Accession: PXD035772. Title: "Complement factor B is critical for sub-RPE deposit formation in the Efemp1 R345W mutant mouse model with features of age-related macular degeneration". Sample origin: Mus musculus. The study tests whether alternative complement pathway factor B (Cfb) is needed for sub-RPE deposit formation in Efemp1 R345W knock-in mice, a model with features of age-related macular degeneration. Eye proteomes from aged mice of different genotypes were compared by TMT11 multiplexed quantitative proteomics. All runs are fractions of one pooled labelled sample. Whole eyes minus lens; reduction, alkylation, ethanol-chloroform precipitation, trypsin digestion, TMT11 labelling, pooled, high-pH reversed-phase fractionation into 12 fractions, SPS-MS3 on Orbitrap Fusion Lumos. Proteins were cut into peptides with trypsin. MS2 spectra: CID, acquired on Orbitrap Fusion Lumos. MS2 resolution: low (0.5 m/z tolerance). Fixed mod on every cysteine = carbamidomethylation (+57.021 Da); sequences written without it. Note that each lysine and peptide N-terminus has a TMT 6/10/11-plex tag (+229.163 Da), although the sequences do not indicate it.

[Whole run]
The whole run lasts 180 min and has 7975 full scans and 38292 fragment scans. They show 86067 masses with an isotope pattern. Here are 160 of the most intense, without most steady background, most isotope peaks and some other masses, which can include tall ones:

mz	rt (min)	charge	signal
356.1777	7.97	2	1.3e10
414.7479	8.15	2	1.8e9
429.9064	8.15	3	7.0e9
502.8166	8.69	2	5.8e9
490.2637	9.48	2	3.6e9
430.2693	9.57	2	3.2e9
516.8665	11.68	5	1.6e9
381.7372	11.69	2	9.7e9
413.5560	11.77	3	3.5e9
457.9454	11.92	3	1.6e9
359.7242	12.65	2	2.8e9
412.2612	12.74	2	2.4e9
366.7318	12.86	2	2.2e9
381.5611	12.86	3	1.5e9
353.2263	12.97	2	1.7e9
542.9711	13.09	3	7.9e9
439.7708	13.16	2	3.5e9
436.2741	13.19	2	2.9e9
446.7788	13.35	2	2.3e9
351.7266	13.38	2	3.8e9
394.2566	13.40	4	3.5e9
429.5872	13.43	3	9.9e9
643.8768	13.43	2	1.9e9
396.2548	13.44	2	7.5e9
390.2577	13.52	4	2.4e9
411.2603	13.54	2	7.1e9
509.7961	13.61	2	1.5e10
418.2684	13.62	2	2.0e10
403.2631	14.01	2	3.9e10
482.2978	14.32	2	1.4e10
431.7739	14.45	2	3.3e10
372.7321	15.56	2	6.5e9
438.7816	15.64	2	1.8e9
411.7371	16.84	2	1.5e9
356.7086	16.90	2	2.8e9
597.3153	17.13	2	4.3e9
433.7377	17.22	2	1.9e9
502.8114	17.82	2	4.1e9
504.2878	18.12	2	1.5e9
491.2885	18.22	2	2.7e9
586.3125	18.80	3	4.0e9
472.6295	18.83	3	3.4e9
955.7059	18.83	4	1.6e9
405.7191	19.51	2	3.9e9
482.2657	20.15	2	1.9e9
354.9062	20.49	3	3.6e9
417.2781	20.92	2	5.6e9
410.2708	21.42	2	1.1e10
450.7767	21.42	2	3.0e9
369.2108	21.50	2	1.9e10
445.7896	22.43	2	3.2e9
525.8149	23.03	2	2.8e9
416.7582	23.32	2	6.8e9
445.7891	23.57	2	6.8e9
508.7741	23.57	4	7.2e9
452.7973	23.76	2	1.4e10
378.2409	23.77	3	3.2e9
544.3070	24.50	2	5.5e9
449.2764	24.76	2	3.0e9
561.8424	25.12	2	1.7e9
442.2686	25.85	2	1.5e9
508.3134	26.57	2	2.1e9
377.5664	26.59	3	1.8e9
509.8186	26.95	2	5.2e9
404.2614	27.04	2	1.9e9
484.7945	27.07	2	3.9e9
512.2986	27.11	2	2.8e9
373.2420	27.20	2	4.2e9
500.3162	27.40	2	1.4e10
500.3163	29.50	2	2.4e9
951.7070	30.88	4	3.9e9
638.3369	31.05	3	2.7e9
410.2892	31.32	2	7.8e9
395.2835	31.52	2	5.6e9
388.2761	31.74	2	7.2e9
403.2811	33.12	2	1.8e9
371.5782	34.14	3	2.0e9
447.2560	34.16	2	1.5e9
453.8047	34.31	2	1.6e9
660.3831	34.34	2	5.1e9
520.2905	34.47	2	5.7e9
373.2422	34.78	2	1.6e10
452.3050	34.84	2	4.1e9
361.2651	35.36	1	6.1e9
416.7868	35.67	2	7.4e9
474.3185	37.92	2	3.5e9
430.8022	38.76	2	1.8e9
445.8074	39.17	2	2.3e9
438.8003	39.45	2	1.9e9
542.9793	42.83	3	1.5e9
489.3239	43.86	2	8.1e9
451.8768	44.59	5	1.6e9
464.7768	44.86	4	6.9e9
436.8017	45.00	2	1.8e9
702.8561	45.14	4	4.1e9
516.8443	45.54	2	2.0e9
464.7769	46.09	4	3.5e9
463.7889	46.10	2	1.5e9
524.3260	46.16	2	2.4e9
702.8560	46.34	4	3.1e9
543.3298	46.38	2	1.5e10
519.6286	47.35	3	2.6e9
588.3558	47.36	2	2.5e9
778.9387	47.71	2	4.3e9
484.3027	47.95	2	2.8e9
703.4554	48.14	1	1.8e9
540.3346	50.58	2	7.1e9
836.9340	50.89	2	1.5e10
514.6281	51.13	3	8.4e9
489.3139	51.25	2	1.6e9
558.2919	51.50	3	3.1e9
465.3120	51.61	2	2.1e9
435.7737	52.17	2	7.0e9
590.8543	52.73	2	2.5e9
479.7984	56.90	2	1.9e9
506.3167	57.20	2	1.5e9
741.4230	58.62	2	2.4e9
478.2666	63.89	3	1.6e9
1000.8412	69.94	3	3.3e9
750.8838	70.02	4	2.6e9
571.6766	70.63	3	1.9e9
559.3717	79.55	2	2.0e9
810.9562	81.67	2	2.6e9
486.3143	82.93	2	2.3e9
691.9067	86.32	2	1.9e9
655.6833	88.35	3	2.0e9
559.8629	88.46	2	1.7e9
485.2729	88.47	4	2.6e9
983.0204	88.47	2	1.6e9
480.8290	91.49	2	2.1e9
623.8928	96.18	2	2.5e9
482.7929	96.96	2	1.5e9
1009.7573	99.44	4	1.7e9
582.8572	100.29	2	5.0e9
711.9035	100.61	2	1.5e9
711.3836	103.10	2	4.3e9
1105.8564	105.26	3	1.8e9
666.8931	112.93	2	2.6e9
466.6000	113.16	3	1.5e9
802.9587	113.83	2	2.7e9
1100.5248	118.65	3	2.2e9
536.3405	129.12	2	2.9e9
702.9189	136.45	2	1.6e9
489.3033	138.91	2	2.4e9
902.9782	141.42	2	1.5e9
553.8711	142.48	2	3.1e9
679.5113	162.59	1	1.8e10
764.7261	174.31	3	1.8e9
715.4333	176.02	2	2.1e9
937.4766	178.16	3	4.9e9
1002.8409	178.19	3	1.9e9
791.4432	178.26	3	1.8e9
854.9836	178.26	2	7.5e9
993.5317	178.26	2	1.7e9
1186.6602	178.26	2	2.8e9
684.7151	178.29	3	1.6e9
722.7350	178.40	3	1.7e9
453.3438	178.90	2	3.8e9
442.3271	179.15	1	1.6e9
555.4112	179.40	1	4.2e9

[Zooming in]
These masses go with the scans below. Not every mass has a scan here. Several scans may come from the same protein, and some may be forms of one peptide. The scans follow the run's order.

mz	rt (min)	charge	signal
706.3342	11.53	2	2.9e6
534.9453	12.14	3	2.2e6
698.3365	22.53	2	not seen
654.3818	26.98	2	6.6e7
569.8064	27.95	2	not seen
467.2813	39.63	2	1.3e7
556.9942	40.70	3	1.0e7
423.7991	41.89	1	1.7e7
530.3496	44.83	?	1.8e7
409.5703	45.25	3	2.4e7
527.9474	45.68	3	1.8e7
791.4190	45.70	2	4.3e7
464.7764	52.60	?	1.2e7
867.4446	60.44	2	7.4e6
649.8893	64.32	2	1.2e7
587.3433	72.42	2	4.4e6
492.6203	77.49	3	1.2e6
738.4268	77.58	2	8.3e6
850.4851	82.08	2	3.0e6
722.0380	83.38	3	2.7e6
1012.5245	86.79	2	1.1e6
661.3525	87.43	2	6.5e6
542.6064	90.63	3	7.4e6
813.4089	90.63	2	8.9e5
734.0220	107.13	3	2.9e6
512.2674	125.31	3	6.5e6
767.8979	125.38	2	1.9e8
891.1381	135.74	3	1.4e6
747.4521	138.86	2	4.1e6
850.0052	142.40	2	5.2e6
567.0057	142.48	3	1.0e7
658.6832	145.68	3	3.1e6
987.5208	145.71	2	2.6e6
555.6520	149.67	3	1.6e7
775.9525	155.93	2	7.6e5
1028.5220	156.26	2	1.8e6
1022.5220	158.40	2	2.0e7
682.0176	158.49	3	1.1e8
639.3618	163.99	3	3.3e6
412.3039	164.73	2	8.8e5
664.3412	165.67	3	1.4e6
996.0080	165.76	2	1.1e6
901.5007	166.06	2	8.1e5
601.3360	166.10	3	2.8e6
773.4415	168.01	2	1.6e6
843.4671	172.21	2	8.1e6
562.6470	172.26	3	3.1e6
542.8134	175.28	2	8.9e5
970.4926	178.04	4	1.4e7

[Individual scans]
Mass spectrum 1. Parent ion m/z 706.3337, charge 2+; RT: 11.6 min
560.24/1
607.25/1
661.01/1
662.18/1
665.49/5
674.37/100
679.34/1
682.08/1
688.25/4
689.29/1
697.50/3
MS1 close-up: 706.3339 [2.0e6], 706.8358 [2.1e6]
Match: TM[+15.9949]NNVASCNR (about even)
Source protein: TRAF-type zinc finger domain-containing protein 1 (Trafd1, Q3UDK1), if the peptide is right
Annotated peaks:
697.50,prec-H2O++

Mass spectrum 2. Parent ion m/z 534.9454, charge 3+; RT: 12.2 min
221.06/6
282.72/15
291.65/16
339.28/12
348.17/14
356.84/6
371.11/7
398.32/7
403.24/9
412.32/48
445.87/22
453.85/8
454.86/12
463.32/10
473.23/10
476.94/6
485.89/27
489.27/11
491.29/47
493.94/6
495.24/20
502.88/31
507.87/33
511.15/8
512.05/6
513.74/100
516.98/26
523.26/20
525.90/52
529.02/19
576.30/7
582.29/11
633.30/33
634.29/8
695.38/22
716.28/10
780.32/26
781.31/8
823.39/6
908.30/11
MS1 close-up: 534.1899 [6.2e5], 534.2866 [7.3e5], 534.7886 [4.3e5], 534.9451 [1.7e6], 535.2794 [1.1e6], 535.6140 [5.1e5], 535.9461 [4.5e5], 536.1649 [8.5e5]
Match: QHSLQM[+15.9949]GSSVQR (almost certain)
Source protein: Myomesin-3 (Myom3, A2ABU4)
Annotated peaks:
291.65,b3++
348.17,b4++
412.32,b5++
445.87,y8-H2O++
454.86,y8++
476.94,b6-H2O++
485.89,b6++
489.27,y4
495.24,b2
511.15,y9++
529.02,prec-H2O+++
576.30,y5
582.29,b3
633.30,y6
634.29,y6 13C
695.38,b4
780.32,y7
781.31,y7 13C
823.39,b5
908.30,y8

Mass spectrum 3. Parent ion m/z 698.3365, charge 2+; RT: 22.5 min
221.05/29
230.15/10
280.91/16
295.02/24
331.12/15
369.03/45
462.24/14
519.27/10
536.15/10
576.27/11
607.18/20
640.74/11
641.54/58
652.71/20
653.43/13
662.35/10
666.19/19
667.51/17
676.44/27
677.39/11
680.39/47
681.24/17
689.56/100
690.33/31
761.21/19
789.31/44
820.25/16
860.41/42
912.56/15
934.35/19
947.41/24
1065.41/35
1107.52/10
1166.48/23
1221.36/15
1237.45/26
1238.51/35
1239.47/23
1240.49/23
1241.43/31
Match: TMNNVASCNR (almost certain)
Source protein: TRAF-type zinc finger domain-containing protein 1 (Trafd1, Q3UDK1)
Annotated peaks:
331.12,b1
462.24,b2
536.15,y4
576.27,b3
607.18,y5
662.35,a4
689.56,prec-H2O++
789.31,b5
820.25,y7
860.41,b6
934.35,y8
947.41,b7
1065.41,y9
1107.52,b8
1221.36,b9

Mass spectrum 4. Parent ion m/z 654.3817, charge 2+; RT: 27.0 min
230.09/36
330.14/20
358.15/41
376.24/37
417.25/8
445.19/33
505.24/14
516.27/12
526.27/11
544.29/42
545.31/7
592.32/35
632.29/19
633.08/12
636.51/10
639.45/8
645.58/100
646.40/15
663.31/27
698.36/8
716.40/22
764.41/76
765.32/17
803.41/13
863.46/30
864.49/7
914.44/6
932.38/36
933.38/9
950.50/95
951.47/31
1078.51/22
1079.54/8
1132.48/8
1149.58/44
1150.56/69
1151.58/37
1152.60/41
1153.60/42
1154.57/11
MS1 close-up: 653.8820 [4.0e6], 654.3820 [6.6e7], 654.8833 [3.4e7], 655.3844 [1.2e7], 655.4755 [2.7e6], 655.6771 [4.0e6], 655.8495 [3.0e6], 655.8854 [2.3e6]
Match: QSVTASEK (almost certain)
Source protein: Tumor necrosis factor alpha-induced protein 3 (Tnfaip3, Q60769)
Annotated peaks:
330.14,a1
358.15,b1
376.24,y1
417.25,a2
445.19,b2
505.24,y2
516.27,a3
526.27,b3-H2O
544.29,b3
545.31,b3 13C
592.32,y3
645.58,prec-H2O++
663.31,y4
698.36,b5-H2O
716.40,b5
764.41,y5
765.32,y5 13C
803.41,b6
863.46,y6
864.49,y6 13C
914.44,b7-H2O
932.38,b7
933.38,b7 13C
950.50,y7
951.47,y7 13C

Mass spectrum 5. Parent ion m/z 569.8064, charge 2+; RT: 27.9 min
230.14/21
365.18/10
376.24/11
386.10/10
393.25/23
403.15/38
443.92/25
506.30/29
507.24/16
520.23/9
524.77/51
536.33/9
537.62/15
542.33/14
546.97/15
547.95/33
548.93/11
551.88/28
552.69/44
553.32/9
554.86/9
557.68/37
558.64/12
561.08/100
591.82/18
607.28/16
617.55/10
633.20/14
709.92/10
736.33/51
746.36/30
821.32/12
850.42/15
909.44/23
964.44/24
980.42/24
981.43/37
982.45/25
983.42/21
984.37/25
Match: YITENNR (almost certain)
Source protein: Engulfment and cell motility protein 3 (Elmo3, Q8BYZ7)
Annotated peaks:
365.18,a1
386.10,y3-NH3
393.25,b1
403.15,y3
506.30,b2
561.08,prec-H2O++
607.28,b3
633.20,y5
736.33,b4
746.36,y6
850.42,b5
964.44,b6

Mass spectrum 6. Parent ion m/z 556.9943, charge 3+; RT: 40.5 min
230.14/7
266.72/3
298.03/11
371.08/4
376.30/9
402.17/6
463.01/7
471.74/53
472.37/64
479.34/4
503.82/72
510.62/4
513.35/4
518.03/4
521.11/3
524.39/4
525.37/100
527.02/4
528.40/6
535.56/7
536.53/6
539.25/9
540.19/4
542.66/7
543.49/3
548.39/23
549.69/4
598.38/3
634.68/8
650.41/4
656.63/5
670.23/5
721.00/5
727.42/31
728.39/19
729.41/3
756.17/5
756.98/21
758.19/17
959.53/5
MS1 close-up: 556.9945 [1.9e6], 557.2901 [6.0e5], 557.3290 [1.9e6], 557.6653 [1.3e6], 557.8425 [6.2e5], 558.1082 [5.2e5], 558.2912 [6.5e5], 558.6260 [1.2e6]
Match: TAPVEPSPERK (almost certain)
Source protein: Consortin (Cnst, Q8CBC4)
Annotated peaks:
266.72,y2++
376.30,y1
402.17,b2
471.74,y6++
598.38,b4
634.68,y9++
727.42,b5
728.39,b5 13C

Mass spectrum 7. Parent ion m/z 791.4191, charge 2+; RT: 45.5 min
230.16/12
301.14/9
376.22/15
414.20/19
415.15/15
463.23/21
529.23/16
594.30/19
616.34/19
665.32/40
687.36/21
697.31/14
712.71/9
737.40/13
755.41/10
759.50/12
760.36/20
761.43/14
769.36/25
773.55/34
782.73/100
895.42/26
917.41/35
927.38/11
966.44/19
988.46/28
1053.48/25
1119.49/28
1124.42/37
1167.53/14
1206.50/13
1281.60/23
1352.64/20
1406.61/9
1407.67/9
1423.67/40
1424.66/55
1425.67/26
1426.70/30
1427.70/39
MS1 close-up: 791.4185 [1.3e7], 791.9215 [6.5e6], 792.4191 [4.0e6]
Match: ANNSATEAMSK (almost certain)
Source protein: Desmoplakin (Dsp, E9Q557)
Annotated peaks:
301.14,b1
376.22,y1
463.23,y2
529.23,b3
594.30,y3
616.34,b4
665.32,y4
687.36,b5
760.36,a6
782.73,prec-H2O++
895.42,y6
917.41,b7
966.44,y7
988.46,b8
1053.48,y8
1119.49,b9
1167.53,y9
1206.50,b10
1281.60,y10

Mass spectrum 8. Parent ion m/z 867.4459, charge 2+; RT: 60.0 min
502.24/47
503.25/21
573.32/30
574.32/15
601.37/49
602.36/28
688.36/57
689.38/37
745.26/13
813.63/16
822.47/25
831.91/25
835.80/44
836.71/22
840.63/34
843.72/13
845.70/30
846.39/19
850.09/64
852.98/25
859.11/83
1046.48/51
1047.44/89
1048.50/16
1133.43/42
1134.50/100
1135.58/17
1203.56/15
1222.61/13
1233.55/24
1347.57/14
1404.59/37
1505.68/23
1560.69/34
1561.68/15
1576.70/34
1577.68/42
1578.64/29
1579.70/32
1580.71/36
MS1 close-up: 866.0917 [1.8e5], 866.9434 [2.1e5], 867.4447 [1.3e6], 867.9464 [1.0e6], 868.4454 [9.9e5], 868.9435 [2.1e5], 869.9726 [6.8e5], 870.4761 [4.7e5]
Match: TGNVSPSGCLSQAAR (about even)
Source protein: Tumor necrosis factor alpha-induced protein 3 (Tnfaip3, Q60769), if the peptide is right
Annotated peaks:
502.24,b3
503.25,b3 13C
573.32,a4
601.37,b4
688.36,b5
1046.48,y10
1133.43,y11

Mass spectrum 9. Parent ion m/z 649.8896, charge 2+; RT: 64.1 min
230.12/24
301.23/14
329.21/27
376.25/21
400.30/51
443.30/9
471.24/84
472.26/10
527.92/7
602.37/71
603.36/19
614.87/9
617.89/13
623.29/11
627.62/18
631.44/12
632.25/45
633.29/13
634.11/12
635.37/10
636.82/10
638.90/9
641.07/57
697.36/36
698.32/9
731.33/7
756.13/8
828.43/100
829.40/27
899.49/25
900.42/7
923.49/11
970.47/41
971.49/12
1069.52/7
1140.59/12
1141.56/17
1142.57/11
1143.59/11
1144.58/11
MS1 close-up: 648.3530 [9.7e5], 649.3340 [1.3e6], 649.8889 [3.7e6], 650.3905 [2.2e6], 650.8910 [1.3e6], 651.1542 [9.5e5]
Match: VAAPEPEK (almost certain)
Source protein: Inhibitor of nuclear factor kappa-B kinase-interacting protein (Ikbip, Q9DBZ1)
Annotated peaks:
301.23,a1
329.21,b1
376.25,y1
400.30,b2
443.30,a3
471.24,b3
472.26,b3 13C
602.37,y3
603.36,y3 13C
641.07,prec-H2O++
697.36,b5
698.32,b5 13C
731.33,y4
828.43,y5
829.40,y5 13C
899.49,y6
900.42,y6 13C
923.49,b7
970.47,y7
971.49,y7 13C

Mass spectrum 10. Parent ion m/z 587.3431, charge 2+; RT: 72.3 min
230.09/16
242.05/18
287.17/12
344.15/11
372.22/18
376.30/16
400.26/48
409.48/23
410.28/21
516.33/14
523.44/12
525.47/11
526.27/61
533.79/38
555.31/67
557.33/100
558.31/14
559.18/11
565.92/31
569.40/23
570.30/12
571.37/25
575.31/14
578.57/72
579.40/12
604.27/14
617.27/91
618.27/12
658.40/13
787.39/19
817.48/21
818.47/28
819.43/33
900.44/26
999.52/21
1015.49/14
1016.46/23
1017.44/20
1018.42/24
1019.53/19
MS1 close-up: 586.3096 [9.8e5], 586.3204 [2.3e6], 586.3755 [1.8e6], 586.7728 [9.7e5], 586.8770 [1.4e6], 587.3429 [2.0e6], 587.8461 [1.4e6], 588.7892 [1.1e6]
Match: NASDGLLVR (highly likely)
Source protein: Tubby-related protein 1 (Tulp1, Q9Z273)
Annotated peaks:
344.15,b1
557.33,y5
558.31,y5 13C
578.57,prec-H2O++
617.27,b4
618.27,b4 13C
787.39,b6
900.44,b7
999.52,b8

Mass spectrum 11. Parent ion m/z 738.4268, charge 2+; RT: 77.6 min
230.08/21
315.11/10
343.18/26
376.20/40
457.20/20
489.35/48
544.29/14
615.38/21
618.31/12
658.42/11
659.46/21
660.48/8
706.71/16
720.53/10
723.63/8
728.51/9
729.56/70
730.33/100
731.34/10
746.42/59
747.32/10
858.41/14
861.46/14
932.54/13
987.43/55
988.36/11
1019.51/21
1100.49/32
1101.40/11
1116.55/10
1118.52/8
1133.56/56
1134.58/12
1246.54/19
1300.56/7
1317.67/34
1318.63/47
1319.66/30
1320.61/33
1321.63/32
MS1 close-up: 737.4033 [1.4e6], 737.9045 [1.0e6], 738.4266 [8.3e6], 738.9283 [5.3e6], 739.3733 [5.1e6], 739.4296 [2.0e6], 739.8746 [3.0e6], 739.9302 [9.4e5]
Match: INSADQEIK (almost certain)
Source protein: Inhibitor of nuclear factor kappa-B kinase-interacting protein (Ikbip, Q9DBZ1)
Annotated peaks:
315.11,a1
343.18,b1
376.20,y1
457.20,b2
489.35,y2
544.29,b3
615.38,b4
618.31,y3
729.56,prec-H2O++
730.33,b5
731.34,b5 13C
746.42,y4
747.32,y4 13C
858.41,b6
861.46,y5
932.54,y6
987.43,b7
988.36,b7 13C
1019.51,y7
1100.49,b8
1101.40,b8 13C
1116.55,y8-NH3
1133.56,y8
1134.58,y8 13C

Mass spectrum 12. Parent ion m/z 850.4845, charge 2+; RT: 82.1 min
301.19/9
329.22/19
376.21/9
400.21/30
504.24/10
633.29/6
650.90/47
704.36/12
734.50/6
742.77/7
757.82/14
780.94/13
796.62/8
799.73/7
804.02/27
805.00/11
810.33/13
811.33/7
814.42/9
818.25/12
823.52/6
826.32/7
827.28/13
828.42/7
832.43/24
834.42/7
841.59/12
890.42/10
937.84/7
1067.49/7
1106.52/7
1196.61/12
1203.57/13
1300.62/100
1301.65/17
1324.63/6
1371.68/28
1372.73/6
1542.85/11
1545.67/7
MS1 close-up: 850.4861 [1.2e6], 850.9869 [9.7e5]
Match: VAPPSESVAEQK (almost certain)
Source protein: Consortin (Cnst, Q8CBC4)
Annotated peaks:
301.19,a1
329.22,b1
376.21,y1
400.21,b2
504.24,y2
633.29,y3
650.90,y10++
704.36,y4
810.33,b6
811.33,b6 13C
841.59,prec-H2O++
890.42,y6
1067.49,b9
1106.52,y8
1196.61,b10
1203.57,y9
1300.62,y10
1301.65,y10 13C
1324.63,b11
1371.68,y11
1372.73,y11 13C

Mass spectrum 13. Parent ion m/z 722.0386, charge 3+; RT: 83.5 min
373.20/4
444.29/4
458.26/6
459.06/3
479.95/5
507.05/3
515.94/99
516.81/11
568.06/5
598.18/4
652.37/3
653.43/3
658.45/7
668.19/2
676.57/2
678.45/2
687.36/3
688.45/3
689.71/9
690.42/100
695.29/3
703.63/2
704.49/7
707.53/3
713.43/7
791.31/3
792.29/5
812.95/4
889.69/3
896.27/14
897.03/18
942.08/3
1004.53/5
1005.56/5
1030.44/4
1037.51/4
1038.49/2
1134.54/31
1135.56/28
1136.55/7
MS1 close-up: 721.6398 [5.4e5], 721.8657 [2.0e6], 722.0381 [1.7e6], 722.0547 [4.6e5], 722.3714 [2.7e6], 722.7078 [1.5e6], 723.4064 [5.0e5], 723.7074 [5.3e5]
Match: RPSANCDP[+15.9949]YAVTEAIVR (less likely)
Source protein: Glutamine synthetase (Glul, P15105), if the peptide is right
Annotated peaks:
515.94,b7++
568.06,y10++
689.71,b10++
1030.44,b7
1134.54,y10
1135.56,y10 13C

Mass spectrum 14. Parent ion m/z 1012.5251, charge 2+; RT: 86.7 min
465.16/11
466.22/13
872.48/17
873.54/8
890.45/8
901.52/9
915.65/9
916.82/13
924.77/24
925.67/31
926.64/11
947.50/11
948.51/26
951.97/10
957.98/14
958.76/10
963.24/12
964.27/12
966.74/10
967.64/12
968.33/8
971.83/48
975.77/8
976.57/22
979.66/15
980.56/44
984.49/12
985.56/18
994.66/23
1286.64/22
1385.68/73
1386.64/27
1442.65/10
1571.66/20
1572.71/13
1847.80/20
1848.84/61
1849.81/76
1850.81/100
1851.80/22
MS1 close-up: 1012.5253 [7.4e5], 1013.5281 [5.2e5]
Match: no reliable match

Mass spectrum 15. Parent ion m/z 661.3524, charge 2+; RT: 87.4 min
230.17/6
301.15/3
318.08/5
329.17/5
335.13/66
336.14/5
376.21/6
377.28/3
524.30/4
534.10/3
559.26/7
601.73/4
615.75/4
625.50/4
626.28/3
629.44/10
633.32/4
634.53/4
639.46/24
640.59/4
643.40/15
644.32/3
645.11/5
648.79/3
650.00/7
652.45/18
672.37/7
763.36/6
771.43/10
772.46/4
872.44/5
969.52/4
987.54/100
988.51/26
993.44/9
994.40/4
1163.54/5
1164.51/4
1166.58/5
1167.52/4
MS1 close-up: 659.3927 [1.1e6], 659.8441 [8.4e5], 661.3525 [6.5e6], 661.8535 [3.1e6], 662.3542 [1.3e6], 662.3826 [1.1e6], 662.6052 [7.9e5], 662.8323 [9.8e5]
Match: VTEIVTDCR (almost certain)
Source protein: Alpha-catulin (Ctnnal1, O88327)
Annotated peaks:
301.15,a1
318.08,y2-NH3
329.17,b1
335.13,y2
534.10,y4-NH3
559.26,b3
633.32,y5-NH3
652.45,prec-H2O++
672.37,b4
763.36,y6
771.43,b5
772.46,b5 13C
872.44,b6
969.52,b7-H2O
987.54,b7
988.51,b7 13C
993.44,y8
994.40,y8 13C

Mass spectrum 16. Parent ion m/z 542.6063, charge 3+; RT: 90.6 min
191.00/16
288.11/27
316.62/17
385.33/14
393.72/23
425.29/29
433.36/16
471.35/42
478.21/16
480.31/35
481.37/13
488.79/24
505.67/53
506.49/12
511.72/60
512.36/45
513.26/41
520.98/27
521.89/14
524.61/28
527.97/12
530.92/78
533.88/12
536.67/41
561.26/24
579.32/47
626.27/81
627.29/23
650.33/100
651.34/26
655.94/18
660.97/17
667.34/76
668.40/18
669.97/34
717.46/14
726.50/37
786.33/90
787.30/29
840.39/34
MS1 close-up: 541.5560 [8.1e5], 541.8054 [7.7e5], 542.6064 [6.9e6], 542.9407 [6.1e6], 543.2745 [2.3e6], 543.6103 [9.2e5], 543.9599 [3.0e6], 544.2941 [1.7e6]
Match: TFTAW[+3.9949]CNSHLR (highly likely)
Source protein: Alpha-actinin-4 (Actn4, P57780) (or a close relative)
Annotated peaks:
288.11,y2
393.72,y6++
425.29,y3
478.21,b2
488.79,y7++
512.36,y4
524.61,y8++
536.67,prec-H2O+++
561.26,b3-H2O
579.32,b3
626.27,y5
627.29,y5 13C
650.33,b4
651.34,b4 13C
660.97,b9-H2O++
669.97,b9++
717.46,b10-H2O++
726.50,b10++
786.33,y6
787.30,y6 13C
840.39,b5

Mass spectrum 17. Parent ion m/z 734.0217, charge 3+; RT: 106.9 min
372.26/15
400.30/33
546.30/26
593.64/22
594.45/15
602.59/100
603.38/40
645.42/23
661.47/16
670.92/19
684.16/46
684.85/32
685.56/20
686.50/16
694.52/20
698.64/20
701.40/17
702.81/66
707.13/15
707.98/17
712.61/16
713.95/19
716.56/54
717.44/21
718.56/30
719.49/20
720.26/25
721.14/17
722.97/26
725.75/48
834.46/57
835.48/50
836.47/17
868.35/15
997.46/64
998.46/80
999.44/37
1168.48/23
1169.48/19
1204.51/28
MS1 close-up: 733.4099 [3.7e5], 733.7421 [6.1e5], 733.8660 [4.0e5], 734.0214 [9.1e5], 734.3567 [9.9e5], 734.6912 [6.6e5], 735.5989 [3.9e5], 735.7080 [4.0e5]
Match: VINYDYPNSSEDYVHR (less likely)
Source protein: Probable ATP-dependent RNA helicase DDX17 (Ddx17, Q501J6), if the peptide is right
Annotated peaks:
602.59,y10++
684.16,y11++
701.40,b4-H2O
834.46,b5
997.46,b6

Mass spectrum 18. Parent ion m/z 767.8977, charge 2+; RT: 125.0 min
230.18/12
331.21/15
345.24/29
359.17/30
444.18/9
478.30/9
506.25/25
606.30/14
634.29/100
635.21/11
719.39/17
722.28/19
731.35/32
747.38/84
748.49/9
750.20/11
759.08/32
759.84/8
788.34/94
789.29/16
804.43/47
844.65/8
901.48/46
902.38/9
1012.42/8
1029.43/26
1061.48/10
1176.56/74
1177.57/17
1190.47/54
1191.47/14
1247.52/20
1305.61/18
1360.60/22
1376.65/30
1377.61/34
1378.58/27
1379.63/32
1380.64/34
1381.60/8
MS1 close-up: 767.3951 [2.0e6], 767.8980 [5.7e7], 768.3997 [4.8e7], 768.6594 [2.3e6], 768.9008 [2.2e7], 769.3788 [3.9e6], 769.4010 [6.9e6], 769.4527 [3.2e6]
Match: EFQIGPCEGIR (almost certain)
Source protein: Glutamine synthetase (Glul, P15105)
Annotated peaks:
331.21,a1
345.24,y3
359.17,b1
478.30,a2
506.25,b2
606.30,a3
634.29,y5 or b3
719.39,a4
731.35,y6
747.38,b4
748.49,b4 13C
759.08,prec-H2O++
788.34,y7
789.29,y7 13C
804.43,b5
901.48,y8 or b6
1012.42,y9-NH3
1029.43,y9
1061.48,b7
1176.56,y10
1177.57,y10 13C
1190.47,b8
1191.47,b8 13C
1247.52,b9
1360.60,b10

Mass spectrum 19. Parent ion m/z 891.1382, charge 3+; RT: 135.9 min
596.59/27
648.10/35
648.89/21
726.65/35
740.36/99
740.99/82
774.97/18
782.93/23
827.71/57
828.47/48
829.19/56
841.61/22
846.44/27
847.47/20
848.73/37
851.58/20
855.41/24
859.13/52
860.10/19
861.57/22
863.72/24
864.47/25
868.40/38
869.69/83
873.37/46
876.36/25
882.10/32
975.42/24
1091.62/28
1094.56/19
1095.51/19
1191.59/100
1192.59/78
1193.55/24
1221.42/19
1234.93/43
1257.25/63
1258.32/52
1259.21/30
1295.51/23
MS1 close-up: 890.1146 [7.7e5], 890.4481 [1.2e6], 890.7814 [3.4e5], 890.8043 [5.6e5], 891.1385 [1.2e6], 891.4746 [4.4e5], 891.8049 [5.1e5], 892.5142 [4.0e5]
Match: MEGGIEEFKPPEAQTPQAPR isolated at M+1 (highly likely)
Source protein: REST corepressor 3 (Rcor3, Q6PGA0)
Annotated peaks:
596.59,y11++
740.36,b9++
774.97,y12++
846.44,b6
848.73,y13++
868.40,y8
975.42,b7
1094.56,y10
1191.59,y11
1192.59,y11 13C

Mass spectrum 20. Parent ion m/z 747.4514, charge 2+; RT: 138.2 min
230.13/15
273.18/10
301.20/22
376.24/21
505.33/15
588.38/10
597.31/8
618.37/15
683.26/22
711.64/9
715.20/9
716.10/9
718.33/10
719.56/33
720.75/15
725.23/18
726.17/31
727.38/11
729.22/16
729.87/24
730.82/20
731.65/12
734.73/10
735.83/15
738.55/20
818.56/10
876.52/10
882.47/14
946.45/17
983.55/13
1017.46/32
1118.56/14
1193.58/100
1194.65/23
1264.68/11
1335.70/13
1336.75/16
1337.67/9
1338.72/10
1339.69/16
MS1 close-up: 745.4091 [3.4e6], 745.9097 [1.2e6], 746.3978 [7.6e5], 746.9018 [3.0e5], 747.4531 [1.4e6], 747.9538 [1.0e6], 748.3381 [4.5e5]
Match: APLTYTLEK (almost certain)
Source protein: Myomesin-3 (Myom3, A2ABU4)
Annotated peaks:
273.18,a1
301.20,b1
376.24,y1
505.33,y2
597.31,y8++
618.37,y3
719.56,y4
720.75,y4 13C
738.55,prec-H2O++
876.52,b6
882.47,y5
983.55,y6
1118.56,b8
1193.58,y8
1194.65,y8 13C

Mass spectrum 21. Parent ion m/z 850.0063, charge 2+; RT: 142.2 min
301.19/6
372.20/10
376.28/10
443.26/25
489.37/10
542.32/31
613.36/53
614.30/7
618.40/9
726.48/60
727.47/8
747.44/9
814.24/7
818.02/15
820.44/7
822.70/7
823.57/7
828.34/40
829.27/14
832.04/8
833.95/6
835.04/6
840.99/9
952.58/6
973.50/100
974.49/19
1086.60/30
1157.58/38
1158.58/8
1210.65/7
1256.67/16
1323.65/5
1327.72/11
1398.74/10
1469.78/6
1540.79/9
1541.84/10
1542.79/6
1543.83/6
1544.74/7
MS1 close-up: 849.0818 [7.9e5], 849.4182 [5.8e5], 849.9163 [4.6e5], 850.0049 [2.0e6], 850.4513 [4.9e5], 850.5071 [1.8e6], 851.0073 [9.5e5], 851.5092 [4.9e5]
Match: AAAVALPEEELK (almost certain)
Source protein: Rab3 GTPase-activating protein catalytic subunit (Rab3gap1, Q80UJ7)
Annotated peaks:
301.19,b1
372.20,b2
376.28,y1
443.26,b3
489.37,y2
542.32,b4
613.36,b5
614.30,b5 13C
618.40,y3
726.48,b6
727.47,b6 13C
747.44,y4
840.99,prec-H2O++
952.58,b8
973.50,y6
974.49,y6 13C
1086.60,y7
1157.58,y8
1158.58,y8 13C
1210.65,b10
1256.67,y9
1323.65,b11
1327.72,y10
1398.74,y11

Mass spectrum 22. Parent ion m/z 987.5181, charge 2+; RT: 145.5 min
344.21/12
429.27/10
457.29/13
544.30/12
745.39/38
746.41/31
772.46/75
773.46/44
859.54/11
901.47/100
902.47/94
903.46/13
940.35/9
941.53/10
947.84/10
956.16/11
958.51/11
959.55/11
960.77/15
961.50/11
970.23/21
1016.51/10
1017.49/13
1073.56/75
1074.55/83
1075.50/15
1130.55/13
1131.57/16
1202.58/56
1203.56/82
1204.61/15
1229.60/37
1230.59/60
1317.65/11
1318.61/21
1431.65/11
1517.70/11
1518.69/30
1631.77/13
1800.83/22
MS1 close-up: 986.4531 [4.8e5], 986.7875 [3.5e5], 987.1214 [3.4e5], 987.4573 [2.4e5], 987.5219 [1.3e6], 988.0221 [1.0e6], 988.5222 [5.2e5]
Match: NISLDSVDGVPVASTDR (almost certain)
Source protein: Ciliary neurotrophic factor (Cntf, P51642)
Annotated peaks:
344.21,b1
429.27,a2
457.29,b2
544.30,b3
745.39,y7
772.46,b5
773.46,b5 13C
859.54,b6
901.47,y9
941.53,b7-NH3
958.51,b7
1016.51,y10
1073.56,b8
1130.55,b9
1202.58,y12
1229.60,b10
1317.65,y13
1517.70,y15

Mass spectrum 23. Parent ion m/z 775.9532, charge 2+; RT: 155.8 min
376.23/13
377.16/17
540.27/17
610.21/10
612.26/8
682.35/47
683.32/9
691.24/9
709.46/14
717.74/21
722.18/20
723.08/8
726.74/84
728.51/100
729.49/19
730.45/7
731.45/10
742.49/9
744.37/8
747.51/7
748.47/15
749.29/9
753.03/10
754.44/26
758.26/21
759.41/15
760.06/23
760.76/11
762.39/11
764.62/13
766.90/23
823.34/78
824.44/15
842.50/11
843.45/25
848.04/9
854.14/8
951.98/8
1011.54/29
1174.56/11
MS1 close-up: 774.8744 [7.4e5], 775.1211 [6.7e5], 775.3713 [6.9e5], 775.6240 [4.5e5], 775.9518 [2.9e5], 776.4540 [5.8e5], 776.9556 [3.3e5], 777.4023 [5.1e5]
Match: FYPADPAALK (highly likely)
Source protein: FERM domain-containing protein 5 (Frmd5, Q6P5H6)
Annotated peaks:
376.23,y1
377.16,b1
540.27,b2
728.51,y5
729.49,y5 13C
766.90,prec-H2O++
823.34,b5
824.44,b5 13C
843.45,y6
1011.54,y8
1174.56,y9

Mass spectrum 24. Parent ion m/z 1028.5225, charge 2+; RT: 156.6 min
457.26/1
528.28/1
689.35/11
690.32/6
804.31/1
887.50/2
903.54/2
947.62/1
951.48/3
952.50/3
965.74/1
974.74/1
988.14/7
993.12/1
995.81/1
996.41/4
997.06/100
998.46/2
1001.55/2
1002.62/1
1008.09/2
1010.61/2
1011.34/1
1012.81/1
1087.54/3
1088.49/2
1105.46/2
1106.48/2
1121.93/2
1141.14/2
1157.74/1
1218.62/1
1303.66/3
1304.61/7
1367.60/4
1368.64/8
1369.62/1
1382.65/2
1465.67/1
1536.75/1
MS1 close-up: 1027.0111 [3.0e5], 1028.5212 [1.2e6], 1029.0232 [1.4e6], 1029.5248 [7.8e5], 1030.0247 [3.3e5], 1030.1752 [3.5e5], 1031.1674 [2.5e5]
Match: VQAM[+15.9949]YIW[+15.9949]VDGTGEGLR (about even)
Source protein: Glutamine synthetase (Glul, P15105), if the peptide is right
Annotated peaks:
689.35,y7
690.32,y7 13C
951.48,b6
1087.54,y10-H2O
1367.60,b9

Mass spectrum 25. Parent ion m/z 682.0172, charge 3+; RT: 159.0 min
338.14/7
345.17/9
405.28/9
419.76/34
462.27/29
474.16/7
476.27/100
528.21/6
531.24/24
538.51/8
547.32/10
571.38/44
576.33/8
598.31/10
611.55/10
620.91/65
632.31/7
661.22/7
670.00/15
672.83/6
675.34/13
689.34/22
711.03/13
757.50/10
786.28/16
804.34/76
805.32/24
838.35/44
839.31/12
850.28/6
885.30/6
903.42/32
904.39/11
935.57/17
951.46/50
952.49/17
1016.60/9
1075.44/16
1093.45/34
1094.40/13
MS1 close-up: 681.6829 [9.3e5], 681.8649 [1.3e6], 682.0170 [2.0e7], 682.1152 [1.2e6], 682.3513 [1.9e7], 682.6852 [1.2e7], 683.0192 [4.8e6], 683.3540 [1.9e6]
Match: VQAM[+15.9949]YIW[+3.9949]VDGTGEGLR (highly likely)
Source protein: Glutamine synthetase (Glul, P15105)
Annotated peaks:
338.14,b4++
345.17,y3
419.76,b5++
474.16,y4
476.27,b6++
528.21,b3
531.24,y5
547.32,y10++
571.38,b7++
620.91,b8++
632.31,y6
675.34,b4
689.34,y7
757.50,b11++
804.34,y8
805.32,y8 13C
838.35,b5
839.31,b5 13C
850.28,b13++
903.42,y9
904.39,y9 13C
935.57,b15++
951.46,b6
952.49,b6 13C
1075.44,y10-H2O
1093.45,y10
1094.40,y10 13C

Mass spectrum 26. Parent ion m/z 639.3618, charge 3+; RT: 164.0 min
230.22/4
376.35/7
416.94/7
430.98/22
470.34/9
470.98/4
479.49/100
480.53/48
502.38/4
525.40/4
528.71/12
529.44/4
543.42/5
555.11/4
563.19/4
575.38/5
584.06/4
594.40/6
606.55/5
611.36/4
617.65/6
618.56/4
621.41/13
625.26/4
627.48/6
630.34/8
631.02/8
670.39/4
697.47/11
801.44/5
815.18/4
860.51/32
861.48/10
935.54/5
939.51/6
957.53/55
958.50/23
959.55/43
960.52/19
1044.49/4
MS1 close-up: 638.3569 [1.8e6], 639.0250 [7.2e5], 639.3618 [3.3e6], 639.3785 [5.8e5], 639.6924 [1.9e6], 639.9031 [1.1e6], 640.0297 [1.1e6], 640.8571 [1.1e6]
Match: LVTPGYVPTEQDVLR (almost certain)
Source protein: Guanine nucleotide-binding protein G(t) subunit alpha-1 (Gnat1, P20612)
Annotated peaks:
430.98,y7++
470.34,y8-H2O++
479.49,y8++
502.38,y4
525.40,b3-H2O
528.71,y9++ or b8++
543.42,b3
630.34,y5
697.47,b5
815.18,b13++
860.51,b6 or y7
939.51,y8-H2O
957.53,y8
958.50,y8 13C
959.55,b7
960.52,b7 13C

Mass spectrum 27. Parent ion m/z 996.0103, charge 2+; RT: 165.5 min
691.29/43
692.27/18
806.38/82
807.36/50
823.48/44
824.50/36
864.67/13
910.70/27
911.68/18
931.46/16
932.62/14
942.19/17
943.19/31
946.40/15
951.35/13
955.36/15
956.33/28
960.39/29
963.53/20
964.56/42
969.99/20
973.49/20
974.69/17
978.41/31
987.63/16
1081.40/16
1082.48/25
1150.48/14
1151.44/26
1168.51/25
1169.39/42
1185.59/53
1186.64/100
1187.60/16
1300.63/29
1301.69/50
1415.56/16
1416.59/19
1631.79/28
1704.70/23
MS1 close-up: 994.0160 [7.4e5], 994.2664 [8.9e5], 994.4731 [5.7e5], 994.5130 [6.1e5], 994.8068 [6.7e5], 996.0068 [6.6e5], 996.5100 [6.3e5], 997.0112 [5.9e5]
Match: MSQDDFQSPPIVELR (highly likely)
Source protein: Engulfment and cell motility protein 2 (Elmo2, Q8BHL5)
Annotated peaks:
691.29,b4
692.27,b4 13C
806.38,b5
807.36,b5 13C
823.48,y7
910.70,y8
911.68,y8 13C
1081.40,b7
1150.48,b8-H2O
1151.44,b8-NH3
1168.51,b8
1185.59,y10
1300.63,y11
1415.56,y12

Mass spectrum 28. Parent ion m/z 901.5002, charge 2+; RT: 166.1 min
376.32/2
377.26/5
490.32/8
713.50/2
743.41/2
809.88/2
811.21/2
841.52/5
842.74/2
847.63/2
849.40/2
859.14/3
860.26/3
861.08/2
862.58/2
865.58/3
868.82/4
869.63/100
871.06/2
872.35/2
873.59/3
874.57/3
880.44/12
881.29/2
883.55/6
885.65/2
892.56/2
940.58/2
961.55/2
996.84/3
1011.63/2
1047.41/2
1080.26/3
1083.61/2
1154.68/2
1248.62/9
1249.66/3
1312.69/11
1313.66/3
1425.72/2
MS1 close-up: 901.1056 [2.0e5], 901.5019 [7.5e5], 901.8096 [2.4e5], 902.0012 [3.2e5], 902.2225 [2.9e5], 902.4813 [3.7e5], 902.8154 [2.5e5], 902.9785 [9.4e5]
Match: FLPGM[+15.9949]AVGFSSSK (highly likely)
Source protein: Spermidine synthase (Srm, Q64674)
Annotated peaks:
376.32,y1
377.26,b1
490.32,b2
713.50,y12++
841.52,y6
862.58,b6
892.56,prec-H2O++
961.55,b7
1312.69,y11
1313.66,y11 13C

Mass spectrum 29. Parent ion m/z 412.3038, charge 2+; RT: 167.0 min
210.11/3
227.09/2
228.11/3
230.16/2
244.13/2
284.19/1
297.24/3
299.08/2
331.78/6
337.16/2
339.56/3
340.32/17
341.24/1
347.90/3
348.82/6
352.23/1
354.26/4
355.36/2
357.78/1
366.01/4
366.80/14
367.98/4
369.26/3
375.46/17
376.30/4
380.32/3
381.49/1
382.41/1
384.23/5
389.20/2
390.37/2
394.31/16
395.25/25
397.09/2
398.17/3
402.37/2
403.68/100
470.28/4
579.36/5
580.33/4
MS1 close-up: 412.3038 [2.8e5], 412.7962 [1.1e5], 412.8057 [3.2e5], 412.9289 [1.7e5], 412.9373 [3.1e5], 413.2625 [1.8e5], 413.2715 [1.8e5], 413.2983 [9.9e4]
Match: no reliable match

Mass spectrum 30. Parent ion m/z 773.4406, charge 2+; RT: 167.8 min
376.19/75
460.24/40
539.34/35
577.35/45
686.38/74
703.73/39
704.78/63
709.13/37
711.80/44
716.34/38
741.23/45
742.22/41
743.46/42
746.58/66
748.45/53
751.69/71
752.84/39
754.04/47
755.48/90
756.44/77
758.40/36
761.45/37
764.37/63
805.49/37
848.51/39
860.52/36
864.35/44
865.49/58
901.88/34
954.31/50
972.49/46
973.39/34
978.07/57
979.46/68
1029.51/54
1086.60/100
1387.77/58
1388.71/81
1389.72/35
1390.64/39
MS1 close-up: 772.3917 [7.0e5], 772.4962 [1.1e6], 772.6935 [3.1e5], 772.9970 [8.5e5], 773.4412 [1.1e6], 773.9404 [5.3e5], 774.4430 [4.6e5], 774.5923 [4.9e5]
Match: TEGPFVFYK (almost certain)
Source protein: Mitochondrial thiamine pyrophosphate carrier (Slc25a19, Q9DAM5)
Annotated peaks:
376.19,y1
460.24,b2
539.34,y2
686.38,y3
761.45,b5
764.37,prec-H2O++
860.52,b6
1029.51,y6
1086.60,y7

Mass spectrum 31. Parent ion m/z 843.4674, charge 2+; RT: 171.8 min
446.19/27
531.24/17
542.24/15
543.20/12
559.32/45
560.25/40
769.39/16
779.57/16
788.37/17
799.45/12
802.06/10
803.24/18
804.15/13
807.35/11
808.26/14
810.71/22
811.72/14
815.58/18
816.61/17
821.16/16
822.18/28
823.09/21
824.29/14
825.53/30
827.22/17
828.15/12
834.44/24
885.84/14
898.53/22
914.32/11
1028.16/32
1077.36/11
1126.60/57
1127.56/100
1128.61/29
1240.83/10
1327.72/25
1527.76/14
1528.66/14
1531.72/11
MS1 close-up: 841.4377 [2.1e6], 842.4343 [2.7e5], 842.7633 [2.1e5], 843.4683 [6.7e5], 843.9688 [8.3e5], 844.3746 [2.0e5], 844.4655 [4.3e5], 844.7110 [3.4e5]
Match: ESLPIELDQLSGR (almost certain)
Source protein: Oxidation resistance protein 1 (Oxr1, Q4KMM3)
Annotated peaks:
446.19,b2
531.24,a3
542.24,y5-H2O or b3-NH3
559.32,b3
769.39,b5
788.37,y7
834.44,prec-H2O++
898.53,b6
1126.60,b8
1127.56,y10
1128.61,y10 13C
1327.72,y12

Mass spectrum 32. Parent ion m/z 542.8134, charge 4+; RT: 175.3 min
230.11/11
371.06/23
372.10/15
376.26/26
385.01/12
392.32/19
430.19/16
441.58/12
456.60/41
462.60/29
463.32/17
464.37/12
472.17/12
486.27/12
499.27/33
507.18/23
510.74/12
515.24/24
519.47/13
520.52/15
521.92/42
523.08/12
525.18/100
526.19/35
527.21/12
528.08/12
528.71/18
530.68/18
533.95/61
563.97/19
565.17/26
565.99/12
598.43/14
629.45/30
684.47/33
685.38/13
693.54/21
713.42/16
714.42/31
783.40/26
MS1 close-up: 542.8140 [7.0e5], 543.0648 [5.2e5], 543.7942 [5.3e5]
Match: no confident match

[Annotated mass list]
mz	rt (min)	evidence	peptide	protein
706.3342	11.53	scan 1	TM[+15.9949]NNVASCNR (uncertain)	Trafd1, if the peptide is right
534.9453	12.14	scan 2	QHSLQM[+15.9949]GSSVQR	Myom3
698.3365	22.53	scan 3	TMNNVASCNR	Trafd1
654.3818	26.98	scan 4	QSVTASEK	Tnfaip3
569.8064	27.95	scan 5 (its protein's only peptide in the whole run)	YITENNR	Elmo3 (rests on one peptide)
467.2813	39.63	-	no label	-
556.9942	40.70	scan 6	TAPVEPSPERK	Cnst
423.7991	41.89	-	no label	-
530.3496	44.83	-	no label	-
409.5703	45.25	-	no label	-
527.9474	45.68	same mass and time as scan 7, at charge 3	ANNSATEAMSK	Dsp
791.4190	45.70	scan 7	ANNSATEAMSK	Dsp
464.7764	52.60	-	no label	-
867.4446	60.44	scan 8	TGNVSPSGCLSQAAR (uncertain)	Tnfaip3, if the peptide is right
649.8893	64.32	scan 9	VAAPEPEK	Ikbip
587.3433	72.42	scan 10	NASDGLLVR	Tulp1
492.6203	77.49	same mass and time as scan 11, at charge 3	INSADQEIK	Ikbip
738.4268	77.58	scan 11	INSADQEIK	Ikbip
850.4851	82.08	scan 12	VAPPSESVAEQK	Cnst
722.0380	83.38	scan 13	RPSANCDP[+15.9949]YAVTEAIVR (only a guess)	Glul, if the peptide is right
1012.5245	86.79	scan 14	no label	-
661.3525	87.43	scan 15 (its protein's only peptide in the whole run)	VTEIVTDCR	Ctnnal1 (rests on one peptide)
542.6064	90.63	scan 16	TFTAW[+3.9949]CNSHLR	Actn4 (or a close relative)
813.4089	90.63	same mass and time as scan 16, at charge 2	TFTAW[+3.9949]CNSHLR	Actn4 (or a close relative)
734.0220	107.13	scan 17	VINYDYPNSSEDYVHR (only a guess)	Ddx17, if the peptide is right
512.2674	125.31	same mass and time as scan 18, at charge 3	EFQIGPCEGIR	Glul
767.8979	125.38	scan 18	EFQIGPCEGIR	Glul
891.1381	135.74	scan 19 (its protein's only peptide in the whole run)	MEGGIEEFKPPEAQTPQAPR isolated at M+1	Rcor3 (rests on one peptide)
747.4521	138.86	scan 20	APLTYTLEK	Myom3
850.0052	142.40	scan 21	AAAVALPEEELK	Rab3gap1
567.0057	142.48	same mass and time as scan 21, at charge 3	AAAVALPEEELK	Rab3gap1
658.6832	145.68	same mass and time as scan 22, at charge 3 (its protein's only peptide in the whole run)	NISLDSVDGVPVASTDR	Cntf (rests on one peptide)
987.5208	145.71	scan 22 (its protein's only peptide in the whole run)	NISLDSVDGVPVASTDR	Cntf (rests on one peptide)
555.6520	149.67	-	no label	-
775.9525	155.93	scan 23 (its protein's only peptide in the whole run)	FYPADPAALK	Frmd5 (rests on one peptide)
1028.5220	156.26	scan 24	VQAM[+15.9949]YIW[+15.9949]VDGTGEGLR (only a guess)	Glul, if the peptide is right
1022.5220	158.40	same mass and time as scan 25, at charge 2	VQAM[+15.9949]YIW[+3.9949]VDGTGEGLR	Glul
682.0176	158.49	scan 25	VQAM[+15.9949]YIW[+3.9949]VDGTGEGLR	Glul
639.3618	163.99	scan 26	LVTPGYVPTEQDVLR	Gnat1
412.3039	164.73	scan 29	no label	-
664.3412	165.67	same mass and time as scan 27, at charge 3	MSQDDFQSPPIVELR	Elmo2
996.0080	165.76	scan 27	MSQDDFQSPPIVELR	Elmo2
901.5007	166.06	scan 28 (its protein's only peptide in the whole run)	FLPGM[+15.9949]AVGFSSSK	Srm (rests on one peptide)
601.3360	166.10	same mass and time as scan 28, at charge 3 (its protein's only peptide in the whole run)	FLPGM[+15.9949]AVGFSSSK	Srm (rests on one peptide)
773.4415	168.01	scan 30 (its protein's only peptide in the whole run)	TEGPFVFYK	Slc25a19 (rests on one peptide)
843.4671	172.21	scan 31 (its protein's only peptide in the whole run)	ESLPIELDQLSGR	Oxr1 (rests on one peptide)
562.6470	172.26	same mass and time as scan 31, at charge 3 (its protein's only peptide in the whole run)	ESLPIELDQLSGR	Oxr1 (rests on one peptide)
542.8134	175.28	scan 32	no label	-
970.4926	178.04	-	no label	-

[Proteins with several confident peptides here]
- Scans 2 and 20: 2 peptides of Myomesin-3 (Myom3, A2ABU4). These scans cover residues 37-48 and 531-539 of its 1439 residues.
- Scans 6 and 12: 2 peptides of Consortin (Cnst, Q8CBC4). These scans cover residues 273-283 and 408-419 of its 711 residues.
- Scans 9 and 11: 2 peptides of Inhibitor of nuclear factor kappa-B kinase-interacting protein (Ikbip, Q9DBZ1). These scans cover residues 14-21 and 185-193 of its 373 residues.
- Scans 18 and 25: 2 peptides of Glutamine synthetase (Glul, P15105). These scans cover residues 26-41 and 203-213 of its 373 residues. Scans 13 and 24 may belong here too.